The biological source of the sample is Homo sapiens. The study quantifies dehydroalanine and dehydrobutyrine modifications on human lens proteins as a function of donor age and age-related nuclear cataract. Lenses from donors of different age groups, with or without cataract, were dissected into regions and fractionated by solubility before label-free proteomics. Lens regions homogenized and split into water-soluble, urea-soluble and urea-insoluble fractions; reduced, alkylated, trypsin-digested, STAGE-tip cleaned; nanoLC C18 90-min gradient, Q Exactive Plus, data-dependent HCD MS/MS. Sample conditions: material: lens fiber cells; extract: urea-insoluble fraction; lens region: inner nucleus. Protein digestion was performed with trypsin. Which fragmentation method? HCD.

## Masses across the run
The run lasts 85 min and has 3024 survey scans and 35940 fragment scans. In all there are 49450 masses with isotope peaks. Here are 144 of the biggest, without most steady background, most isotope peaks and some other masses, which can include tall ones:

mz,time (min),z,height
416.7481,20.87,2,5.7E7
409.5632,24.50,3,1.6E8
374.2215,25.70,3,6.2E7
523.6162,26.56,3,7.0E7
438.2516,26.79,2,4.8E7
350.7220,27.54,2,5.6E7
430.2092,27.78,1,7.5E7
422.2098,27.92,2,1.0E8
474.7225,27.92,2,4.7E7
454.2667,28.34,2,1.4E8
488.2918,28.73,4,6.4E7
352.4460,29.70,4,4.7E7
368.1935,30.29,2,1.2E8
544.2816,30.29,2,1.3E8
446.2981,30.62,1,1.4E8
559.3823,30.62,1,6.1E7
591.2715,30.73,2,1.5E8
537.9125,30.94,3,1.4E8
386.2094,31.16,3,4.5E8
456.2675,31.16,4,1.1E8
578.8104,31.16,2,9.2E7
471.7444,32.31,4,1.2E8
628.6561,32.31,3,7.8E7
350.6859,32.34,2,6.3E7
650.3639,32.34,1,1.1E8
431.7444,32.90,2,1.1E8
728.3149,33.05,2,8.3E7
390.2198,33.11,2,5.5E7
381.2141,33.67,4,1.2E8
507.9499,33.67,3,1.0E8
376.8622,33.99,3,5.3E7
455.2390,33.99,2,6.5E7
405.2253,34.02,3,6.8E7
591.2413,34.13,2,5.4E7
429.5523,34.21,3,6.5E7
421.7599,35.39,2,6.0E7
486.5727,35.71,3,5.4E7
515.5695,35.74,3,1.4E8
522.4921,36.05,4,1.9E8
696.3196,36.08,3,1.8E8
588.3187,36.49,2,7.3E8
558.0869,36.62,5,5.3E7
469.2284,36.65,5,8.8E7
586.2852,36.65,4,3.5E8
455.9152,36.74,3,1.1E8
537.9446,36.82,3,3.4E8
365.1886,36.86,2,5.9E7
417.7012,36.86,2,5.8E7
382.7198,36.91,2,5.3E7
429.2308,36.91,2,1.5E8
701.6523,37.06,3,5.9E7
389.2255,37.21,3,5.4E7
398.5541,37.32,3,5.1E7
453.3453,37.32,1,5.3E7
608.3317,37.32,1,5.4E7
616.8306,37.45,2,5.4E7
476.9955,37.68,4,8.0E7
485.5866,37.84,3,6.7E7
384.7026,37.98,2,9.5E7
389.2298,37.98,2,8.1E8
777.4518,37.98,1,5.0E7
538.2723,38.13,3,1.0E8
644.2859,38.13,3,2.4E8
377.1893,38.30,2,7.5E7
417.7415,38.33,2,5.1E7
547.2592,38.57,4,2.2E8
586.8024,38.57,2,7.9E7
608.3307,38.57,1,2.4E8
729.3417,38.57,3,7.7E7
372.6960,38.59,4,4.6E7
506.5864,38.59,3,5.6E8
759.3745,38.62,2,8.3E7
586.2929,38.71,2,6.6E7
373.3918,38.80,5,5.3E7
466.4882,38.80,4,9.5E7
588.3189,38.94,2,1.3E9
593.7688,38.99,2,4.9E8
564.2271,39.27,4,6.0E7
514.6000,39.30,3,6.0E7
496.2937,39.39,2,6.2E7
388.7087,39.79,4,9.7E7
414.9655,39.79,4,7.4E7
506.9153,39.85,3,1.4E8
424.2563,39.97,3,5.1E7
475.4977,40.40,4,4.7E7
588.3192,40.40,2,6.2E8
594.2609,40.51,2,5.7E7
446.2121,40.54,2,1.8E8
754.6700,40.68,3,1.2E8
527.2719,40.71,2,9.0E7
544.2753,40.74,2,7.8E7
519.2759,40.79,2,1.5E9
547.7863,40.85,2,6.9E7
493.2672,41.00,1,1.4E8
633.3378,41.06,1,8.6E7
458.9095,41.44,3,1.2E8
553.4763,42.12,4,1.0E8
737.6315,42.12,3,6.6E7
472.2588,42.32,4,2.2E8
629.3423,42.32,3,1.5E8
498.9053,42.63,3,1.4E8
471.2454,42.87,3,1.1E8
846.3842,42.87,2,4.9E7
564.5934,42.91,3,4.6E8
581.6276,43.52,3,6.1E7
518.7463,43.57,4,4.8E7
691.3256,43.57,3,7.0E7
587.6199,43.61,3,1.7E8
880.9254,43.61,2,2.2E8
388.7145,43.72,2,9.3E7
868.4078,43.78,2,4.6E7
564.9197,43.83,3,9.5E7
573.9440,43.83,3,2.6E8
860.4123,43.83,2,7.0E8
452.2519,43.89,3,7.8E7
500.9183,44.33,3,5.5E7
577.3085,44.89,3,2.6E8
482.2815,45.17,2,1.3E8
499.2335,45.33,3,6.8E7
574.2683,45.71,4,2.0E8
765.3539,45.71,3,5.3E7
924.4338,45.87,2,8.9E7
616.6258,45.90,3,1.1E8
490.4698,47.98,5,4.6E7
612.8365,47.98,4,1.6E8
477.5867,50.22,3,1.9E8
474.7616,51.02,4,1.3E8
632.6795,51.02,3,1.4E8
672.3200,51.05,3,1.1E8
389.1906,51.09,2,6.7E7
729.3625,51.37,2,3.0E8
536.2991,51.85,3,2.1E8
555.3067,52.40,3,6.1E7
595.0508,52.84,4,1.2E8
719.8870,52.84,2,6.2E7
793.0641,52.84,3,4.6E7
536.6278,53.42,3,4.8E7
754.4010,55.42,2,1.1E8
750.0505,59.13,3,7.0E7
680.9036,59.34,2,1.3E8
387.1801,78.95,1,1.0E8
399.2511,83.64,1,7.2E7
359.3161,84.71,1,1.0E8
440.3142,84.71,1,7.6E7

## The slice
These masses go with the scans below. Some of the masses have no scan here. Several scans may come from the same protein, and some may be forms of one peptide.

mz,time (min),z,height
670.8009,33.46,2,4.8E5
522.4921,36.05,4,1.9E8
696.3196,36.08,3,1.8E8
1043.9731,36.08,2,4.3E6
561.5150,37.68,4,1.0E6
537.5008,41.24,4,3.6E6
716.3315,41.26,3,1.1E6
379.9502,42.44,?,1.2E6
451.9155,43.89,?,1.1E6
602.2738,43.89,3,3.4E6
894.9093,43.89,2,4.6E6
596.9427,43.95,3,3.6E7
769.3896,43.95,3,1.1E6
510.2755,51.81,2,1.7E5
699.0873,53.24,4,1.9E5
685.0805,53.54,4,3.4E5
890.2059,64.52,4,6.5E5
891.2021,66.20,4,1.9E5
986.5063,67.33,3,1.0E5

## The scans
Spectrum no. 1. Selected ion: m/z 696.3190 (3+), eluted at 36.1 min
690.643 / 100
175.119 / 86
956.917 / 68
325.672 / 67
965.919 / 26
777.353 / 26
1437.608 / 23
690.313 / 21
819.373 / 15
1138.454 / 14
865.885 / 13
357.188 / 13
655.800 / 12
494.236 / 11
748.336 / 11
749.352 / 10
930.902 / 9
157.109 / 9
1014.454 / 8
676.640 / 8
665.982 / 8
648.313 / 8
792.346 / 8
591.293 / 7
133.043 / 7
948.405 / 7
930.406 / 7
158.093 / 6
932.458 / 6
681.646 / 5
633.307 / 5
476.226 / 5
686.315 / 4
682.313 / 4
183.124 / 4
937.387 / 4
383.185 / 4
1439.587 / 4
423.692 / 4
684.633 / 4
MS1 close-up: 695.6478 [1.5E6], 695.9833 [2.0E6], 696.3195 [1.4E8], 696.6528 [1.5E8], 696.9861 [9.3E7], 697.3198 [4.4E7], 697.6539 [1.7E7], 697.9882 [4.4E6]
Candidate: RAEFSGEC[+57.0215]SNLADRGFDR
Reliability: 99%
Protein: Beta-crystallin B1 (CRYBB1, P53674)
Fragment matches: imm(C(cam)) 133.043, y1-H2O 157.109, y1-NH3 158.093, y1 175.119, y5++ 325.672, b3 357.188, y6++ 383.185, y4-H2O 476.226, y4 494.236, b5 591.293, y5-NH3 633.307, b6 648.313, y11++ 655.800, p-H2O+++ 690.313, p-NH3+++ 690.643, y6-NH3 748.336, b7 777.353, y14++ 792.346, y7-NH3 819.373, y15++ 865.885, y16++ 930.406, y16++ isotope 930.902, y8-NH3 932.458, b8 937.387, b17-NH3++ 948.405, b17++ 956.917, y17++ 965.919, b10 1138.454, b13 1437.608

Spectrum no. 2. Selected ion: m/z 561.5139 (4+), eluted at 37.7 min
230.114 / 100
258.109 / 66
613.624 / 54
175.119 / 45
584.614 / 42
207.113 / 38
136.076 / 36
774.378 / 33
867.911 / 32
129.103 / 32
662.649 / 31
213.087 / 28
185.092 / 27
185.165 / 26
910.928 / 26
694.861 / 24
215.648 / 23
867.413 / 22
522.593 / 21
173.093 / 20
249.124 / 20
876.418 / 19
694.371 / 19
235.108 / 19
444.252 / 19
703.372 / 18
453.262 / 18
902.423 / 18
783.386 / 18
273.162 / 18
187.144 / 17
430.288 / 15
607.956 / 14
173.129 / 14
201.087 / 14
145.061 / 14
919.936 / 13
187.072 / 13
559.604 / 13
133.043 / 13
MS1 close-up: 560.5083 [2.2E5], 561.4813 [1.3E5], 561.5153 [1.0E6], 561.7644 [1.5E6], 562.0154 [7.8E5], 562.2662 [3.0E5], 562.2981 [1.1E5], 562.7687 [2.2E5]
Candidate: [+57.0215]-AEFSGEC[+57.0215]SNLADRGFDRVR
Reliability: 55%
Runners-up: AE[+57.0215]FSGEC[+57.0215]SNLADRGFDRVR (15%); something unlisted (30%)
The peaks do not settle the modification site.
Protein: Beta-crystallin B1 (CRYBB1, P53674), if the peptide is right
Fragment matches, taking the likeliest candidate: imm(C(cam)) 133.043, internal SG 145.061, y1 175.119, internal GE 187.072, internal FS-CO 207.113, y3++ 215.648, a2 230.114, internal FS 235.108, b2 258.109, y4++ 273.162, y3 430.288, y7-H2O++ 444.252, y7++ 453.262, y13+++ 522.593, y15+++ 584.614, y16+++ 613.624, y17+++ 662.649, y12-H2O++ 694.371, y12-NH3++ 694.861, y12++ 703.372, y13-H2O++ 774.378, y13++ 783.386, y15-H2O++ 867.413, y15-NH3++ 867.911, y15++ 876.418, y16-H2O++ 910.928, y16++ 919.936

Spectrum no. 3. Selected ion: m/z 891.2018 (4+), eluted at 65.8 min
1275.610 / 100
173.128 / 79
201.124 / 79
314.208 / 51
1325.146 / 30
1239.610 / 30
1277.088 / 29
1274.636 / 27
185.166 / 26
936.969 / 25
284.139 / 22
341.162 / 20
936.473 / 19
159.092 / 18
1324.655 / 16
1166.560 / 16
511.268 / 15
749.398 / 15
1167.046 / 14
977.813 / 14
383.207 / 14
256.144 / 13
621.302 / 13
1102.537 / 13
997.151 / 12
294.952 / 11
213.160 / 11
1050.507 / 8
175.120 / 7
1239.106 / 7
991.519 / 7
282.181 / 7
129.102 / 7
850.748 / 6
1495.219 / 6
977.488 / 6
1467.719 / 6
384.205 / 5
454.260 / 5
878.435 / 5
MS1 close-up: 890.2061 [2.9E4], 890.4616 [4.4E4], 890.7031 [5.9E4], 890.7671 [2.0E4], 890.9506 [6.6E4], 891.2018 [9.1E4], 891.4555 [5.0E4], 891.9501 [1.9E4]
Candidate: SIIVSAGPW[+3.9949]VAFEQSNFRGEMFILEKGEYPR
Reliability: 35%
Runners-up: something unlisted (65%)
Protein: Beta-crystallin B1 (CRYBB1, P53674), if the peptide is right
Fragment matches: imm(W) 159.092, a2 173.128, y1 175.120, internal IV-CO 185.166, b2 201.124, internal IV 213.160, b3 314.208, y5 621.302, y6 749.398, y7 878.435, y15++ 936.473, y15++ isotope 936.969, y8 991.519, y27+++ 1050.507, y20++ 1239.106, y21++ 1274.636, y24++ 1467.719

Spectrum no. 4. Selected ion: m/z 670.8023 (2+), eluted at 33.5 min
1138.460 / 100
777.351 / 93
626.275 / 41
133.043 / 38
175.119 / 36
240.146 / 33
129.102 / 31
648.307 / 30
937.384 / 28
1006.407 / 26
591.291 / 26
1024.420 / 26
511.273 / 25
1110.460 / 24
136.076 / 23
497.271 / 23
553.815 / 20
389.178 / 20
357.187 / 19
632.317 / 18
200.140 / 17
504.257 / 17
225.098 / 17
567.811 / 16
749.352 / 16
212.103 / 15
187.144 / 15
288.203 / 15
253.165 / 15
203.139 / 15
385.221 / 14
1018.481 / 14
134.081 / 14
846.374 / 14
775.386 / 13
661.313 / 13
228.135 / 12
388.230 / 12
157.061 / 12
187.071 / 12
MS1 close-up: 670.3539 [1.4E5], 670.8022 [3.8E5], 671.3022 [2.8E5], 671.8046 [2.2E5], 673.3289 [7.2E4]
Compared with scan 1, the neutral mass is about 746.35 Da lighter. Recurring here: scan 1's b3, b5, b6, b7, b8 and b10.
Candidate: RAEFSGEC[+57.0215]SNLA
Reliability: 99%
Protein: Beta-crystallin B1 (CRYBB1, P53674)
Fragment matches: imm(C(cam)) 133.043, internal GE 187.071, internal NL-CO 200.140, y2 203.139, internal NL 228.135, b3 357.187, b7++ 389.178, b4 504.257, b5 591.291, b11++ 626.275, b6 648.307, b7 777.351, b8 937.384, b9-H2O 1006.407, b9 1024.420, a10 1110.460, b10 1138.460

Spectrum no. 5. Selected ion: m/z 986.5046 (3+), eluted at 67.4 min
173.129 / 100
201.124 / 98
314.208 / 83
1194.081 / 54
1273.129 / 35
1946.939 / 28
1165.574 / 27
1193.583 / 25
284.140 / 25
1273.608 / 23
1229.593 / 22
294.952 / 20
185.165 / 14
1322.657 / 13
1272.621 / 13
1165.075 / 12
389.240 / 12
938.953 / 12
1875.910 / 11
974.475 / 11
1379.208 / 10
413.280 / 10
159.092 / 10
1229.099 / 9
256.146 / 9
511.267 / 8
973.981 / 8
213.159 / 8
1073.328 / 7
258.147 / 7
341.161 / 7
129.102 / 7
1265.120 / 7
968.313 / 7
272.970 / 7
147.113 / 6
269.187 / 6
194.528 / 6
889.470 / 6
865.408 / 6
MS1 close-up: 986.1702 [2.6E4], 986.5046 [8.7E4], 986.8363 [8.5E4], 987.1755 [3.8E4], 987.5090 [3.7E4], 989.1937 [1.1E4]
Candidate: SIIVSAGPWVAFEQ[+0.9840]SN[+0.9840]FRGEMFILEK
Reliability: 55%
Runners-up: SIIVSAGPWVAFEQSN[+0.9840]FRGEMFILEK picked at isotope +1 (5%); something unlisted (40%)
Deamidation and a 13C precursor both add about 1 Da.
Protein: Beta-crystallin B1 (CRYBB1, P53674), if the peptide is right
Fragment matches, taking the likeliest candidate: y1-H2O 129.102, y1 147.113, imm(W) 159.092, a2 173.129, b2 201.124, internal PW-CO 256.146, y2-H2O 258.147, internal PW 284.140, b3 314.208, y3 389.240, b4 413.280, y14++ 865.408, y15++ 938.953, y16++ 974.475, y19++ 1165.574, y20++ 1194.081, y21++ 1229.593, y22++ 1273.129, y23++ 1322.657, y24++ 1379.208

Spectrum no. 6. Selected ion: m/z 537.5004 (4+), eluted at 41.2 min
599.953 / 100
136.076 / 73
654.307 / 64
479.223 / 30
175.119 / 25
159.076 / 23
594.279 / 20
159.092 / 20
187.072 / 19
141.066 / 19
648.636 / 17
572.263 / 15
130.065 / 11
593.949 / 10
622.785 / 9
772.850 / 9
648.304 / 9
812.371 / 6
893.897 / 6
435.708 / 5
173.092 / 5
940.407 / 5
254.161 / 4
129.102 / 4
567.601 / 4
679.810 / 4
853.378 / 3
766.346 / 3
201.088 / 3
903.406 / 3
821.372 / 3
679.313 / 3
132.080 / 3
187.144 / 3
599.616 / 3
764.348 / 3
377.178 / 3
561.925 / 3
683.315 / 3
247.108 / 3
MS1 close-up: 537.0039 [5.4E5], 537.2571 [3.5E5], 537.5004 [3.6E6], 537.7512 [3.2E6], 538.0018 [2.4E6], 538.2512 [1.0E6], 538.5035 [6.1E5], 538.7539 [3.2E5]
Candidate: GEYPRWNTWSSSYRSDR
Reliability: 99%
Protein: Beta-crystallin B1 (CRYBB1, P53674)
Fragment matches: imm(Y) 136.076, a2 159.076, imm(W) 159.092, y1 175.119, b2 187.072, internal PR 254.161, y3 377.178, y7++ 435.708, y8++ 479.223, y13+++ 567.601, y9++ 572.263, y14+++ 599.953, y10++ 622.785, y15+++ 654.307, y5-NH3 679.313, y11++ 679.810, y6-NH3 766.346, y12++ 772.850, y7-NH3 853.378, b7 903.406, y8-NH3 940.407

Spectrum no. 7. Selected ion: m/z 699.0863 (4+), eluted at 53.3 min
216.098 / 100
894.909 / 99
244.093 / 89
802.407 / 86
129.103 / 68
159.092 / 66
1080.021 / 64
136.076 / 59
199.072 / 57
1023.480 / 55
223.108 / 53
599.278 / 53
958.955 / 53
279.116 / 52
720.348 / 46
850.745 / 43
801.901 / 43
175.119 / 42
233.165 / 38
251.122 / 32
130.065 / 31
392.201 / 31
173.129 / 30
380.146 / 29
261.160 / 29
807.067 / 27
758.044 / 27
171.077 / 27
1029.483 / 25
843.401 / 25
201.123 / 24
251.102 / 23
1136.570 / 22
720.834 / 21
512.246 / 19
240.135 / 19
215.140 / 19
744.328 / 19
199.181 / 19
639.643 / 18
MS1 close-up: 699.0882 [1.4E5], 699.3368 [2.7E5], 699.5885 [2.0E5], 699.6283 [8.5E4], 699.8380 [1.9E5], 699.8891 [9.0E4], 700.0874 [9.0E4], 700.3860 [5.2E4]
Candidate: GE[+57.0215]MFILEKGEYPRWNTWSSSYR
Reliability: 40%
Runners-up: [+57.0215]-GEMFILEKGEYPRWNTWSSSYR (25%); something unlisted (35%)
The peaks do not settle the modification site.
Protein: Beta-crystallin B1 (CRYBB1, P53674), if the peptide is right
Fragment matches, taking the likeliest candidate: imm(Y) 136.076, imm(W) 159.092, y1 175.119, a2 216.098, internal SY-CO 223.108, internal FI-CO 233.165, b2 244.093, internal SY 251.102, internal MF-CO 251.122, internal FI 261.160, internal MF 279.116, internal MFI 392.201, y4 512.246, y5 599.278, y15+++ 639.643, y11++ 720.348, y18+++ 758.044, y19+++ 807.067, y20+++ 850.745, y14++ 894.909, y15++ 958.955, y16++ 1023.480, y17++ 1080.021, y18++ 1136.570

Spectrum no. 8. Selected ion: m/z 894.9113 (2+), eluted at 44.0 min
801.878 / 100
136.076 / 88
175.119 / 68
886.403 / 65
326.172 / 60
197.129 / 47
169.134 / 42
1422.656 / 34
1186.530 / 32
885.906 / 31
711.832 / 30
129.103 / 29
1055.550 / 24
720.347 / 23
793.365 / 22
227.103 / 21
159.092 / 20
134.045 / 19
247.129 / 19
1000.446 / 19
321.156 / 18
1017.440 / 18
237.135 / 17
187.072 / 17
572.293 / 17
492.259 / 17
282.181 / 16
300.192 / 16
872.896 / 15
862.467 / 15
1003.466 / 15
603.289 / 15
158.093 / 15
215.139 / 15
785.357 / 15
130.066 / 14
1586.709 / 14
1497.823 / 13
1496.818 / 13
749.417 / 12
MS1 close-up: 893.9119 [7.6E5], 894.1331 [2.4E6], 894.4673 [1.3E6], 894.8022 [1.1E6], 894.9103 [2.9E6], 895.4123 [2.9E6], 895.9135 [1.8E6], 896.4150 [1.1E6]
Candidate: GEYPRWNTWSSSYR
Reliability: 99%
Protein: Beta-crystallin B1 (CRYBB1, P53674)
Fragment matches: imm(Y) 136.076, y1-NH3 158.093, imm(W) 159.092, y1 175.119, b2 187.072, y2-NH3 321.156, b5 603.289, y11-NH3++ 711.832, y11++ 720.347, y6 785.357, y12-NH3++ 793.365, y12++ 801.878, p-H2O++ 885.906, y7 886.403, y8 1000.446, y9 1186.530, y11-NH3 1422.656

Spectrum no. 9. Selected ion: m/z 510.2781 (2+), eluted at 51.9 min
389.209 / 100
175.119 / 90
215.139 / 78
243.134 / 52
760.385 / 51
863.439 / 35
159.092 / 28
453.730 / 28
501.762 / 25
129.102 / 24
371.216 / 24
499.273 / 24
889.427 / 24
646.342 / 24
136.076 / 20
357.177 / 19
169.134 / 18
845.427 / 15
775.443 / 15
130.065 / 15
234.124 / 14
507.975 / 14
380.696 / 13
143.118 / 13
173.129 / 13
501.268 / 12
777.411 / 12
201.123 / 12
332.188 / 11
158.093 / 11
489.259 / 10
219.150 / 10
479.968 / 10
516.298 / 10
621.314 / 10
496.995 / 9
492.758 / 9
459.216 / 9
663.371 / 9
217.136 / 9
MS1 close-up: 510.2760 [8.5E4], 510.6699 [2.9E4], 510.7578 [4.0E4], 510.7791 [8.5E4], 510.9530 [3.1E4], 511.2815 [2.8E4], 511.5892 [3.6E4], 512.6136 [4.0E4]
Candidate: LENFQGRR
Reliability: 99%
Protein: Beta-crystallin B1 (CRYBB1, P53674)
Fragment matches: y1-NH3 158.093, y1 175.119, a2 215.139, b2 243.134, y5++ 332.188, b3 357.177, y3-NH3 371.216, y6-NH3++ 380.696, y6++ 389.209, y7++ 453.730, internal FQGR 489.259, y4-NH3 499.273, p-H2O++ 501.268, p-NH3++ 501.762, y4 516.298, y5-NH3 646.342, y5 663.371, y6-NH3 760.385, y6 777.411, b7 845.427, y7-NH3 889.427

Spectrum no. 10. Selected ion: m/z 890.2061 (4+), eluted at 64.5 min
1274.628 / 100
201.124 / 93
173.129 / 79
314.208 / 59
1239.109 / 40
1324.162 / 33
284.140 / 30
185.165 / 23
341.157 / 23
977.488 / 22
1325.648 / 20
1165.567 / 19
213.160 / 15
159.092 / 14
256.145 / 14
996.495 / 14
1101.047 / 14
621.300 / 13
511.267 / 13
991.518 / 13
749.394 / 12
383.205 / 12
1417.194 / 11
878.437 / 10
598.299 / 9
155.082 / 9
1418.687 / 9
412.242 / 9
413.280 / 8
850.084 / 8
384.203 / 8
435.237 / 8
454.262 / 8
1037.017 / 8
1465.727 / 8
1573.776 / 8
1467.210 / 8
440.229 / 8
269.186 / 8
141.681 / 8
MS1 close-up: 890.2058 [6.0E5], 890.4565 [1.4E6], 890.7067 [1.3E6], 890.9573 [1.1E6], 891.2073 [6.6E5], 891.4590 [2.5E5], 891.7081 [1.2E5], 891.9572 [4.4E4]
Candidate: SIIVSAGPWVAFEQSNFRGEMFILEKGEYPR
Reliability: 99%
Protein: Beta-crystallin B1 (CRYBB1, P53674)
Fragment matches: internal GP 155.082, imm(W) 159.092, a2 173.129, internal IV-CO 185.165, b2 201.124, internal IV 213.160, internal PW-CO 256.145, internal PW 284.140, b3 314.208, b4 413.280, y3 435.237, internal GPWV 440.229, y5 621.300, y6 749.394, y21+++ 850.084, y7 878.437, y24+++ 977.488, y8 991.518, y25+++ 996.495, y17++ 1037.017, y18++ 1101.047, y19++ 1165.567, y20++ 1239.109, y21++ 1274.628, y22++ 1324.162, y23++ 1417.194, y24++ 1465.727

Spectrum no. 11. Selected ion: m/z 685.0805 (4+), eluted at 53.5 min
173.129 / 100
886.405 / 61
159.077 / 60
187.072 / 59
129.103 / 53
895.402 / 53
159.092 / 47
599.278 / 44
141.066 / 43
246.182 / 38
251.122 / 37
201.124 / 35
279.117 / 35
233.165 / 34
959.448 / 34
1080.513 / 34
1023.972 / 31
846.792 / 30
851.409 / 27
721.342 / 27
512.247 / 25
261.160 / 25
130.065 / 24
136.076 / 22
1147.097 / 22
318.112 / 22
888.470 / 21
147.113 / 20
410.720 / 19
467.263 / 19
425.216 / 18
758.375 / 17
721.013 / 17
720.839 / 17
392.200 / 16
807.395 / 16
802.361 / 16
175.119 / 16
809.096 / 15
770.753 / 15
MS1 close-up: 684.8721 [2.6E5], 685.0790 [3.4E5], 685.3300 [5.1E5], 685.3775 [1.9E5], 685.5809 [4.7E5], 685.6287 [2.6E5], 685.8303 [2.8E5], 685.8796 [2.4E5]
Compared with scan 8, this peptide measures about 948.48 Da heavier. Recurring here: scan 8's b2, y1 and y7.
Candidate: GEMFILEKGEYPRWN[+0.9840]TWSSSYR
Reliability: 95%
Protein: Beta-crystallin B1 (CRYBB1, P53674)
Fragment matches: imm(Y) 136.076, a2 159.077, imm(W) 159.092, y1 175.119, b2 187.072, internal FI-CO 233.165, internal MF-CO 251.122, internal FI 261.160, internal MF 279.117, b3 318.112, internal MFI 392.200, y3 425.216, y4 512.247, y5 599.278, y11++ 720.839, y11++ isotope 721.342, y18+++ 758.375, y19+++ 807.395, y7 886.405, y14++ 895.402, y15++ 959.448, y16++ 1023.972, y17++ 1080.513

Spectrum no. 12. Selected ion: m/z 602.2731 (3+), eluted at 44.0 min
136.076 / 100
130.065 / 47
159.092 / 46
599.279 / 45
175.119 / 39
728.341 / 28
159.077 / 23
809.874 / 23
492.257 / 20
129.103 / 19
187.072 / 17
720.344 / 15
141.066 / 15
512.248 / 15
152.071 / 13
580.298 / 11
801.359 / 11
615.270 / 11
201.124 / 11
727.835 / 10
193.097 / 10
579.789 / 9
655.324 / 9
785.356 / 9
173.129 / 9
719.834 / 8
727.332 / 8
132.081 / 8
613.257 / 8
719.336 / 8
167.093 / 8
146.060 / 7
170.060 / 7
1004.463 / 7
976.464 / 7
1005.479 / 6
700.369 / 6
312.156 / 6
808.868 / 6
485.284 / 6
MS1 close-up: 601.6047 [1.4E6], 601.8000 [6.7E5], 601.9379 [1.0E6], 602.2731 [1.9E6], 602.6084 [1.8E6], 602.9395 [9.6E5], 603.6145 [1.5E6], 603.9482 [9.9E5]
Candidate: GEYPRWNTW[+15.9949]SSSYR
Reliability: 30%
Runners-up: something unlisted (70%)
Protein: Beta-crystallin B1 (CRYBB1, P53674), if the peptide is right
Fragment matches: imm(Y) 136.076, a2 159.077, imm(W) 159.092, y1 175.119, b2 187.072, y4 512.248, y5 599.279, y11-H2O++ 719.336, y11-NH3++ 719.834, y11++ 728.341, y6 801.359, y12++ 809.874, a8 976.464, b8 1004.463

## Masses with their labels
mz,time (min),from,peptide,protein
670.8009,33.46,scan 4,RAEFSGEC[+57.0215]SNLA,CRYBB1
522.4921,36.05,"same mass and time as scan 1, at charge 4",RAEFSGEC[+57.0215]SNLADRGFDR,CRYBB1
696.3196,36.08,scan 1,RAEFSGEC[+57.0215]SNLADRGFDR,CRYBB1
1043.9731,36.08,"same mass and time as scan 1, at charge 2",RAEFSGEC[+57.0215]SNLADRGFDR,CRYBB1
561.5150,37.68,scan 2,[+57.0215]-AEFSGEC[+57.0215]SNLADRGFDRVR (uncertain),"CRYBB1, if the peptide is right"
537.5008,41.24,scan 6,GEYPRWNTWSSSYRSDR,CRYBB1
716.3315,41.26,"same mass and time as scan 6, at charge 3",GEYPRWNTWSSSYRSDR,CRYBB1
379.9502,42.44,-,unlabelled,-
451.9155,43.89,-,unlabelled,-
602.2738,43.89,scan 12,GEYPRWNTW[+15.9949]SSSYR (only a guess),"CRYBB1, if the peptide is right"
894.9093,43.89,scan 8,GEYPRWNTWSSSYR,CRYBB1
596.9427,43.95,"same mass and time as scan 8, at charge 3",GEYPRWNTWSSSYR,CRYBB1
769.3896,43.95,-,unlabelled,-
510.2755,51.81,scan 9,LENFQGRR,CRYBB1
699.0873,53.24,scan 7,GE[+57.0215]MFILEKGEYPRWNTWSSSYR (only a guess),"CRYBB1, if the peptide is right"
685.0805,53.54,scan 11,GEMFILEKGEYPRWN[+0.9840]TWSSSYR,CRYBB1
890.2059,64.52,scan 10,SIIVSAGPWVAFEQSNFRGEMFILEKGEYPR,CRYBB1
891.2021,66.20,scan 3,SIIVSAGPW[+3.9949]VAFEQSNFRGEMFILEKGEYPR (only a guess),"CRYBB1, if the peptide is right"
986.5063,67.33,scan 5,SIIVSAGPWVAFEQ[+0.9840]SN[+0.9840]FRGEMFILEK (uncertain),"CRYBB1, if the peptide is right"

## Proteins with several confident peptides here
- Scans 1, 4, 6, 8, 9, 10 and 11: 7 peptides of Beta-crystallin B1 (CRYBB1, P53674). These scans cover residues 66-90 and 93-135 of its 252 residues. Scans 2, 3, 5, 7 and 12 may belong here too.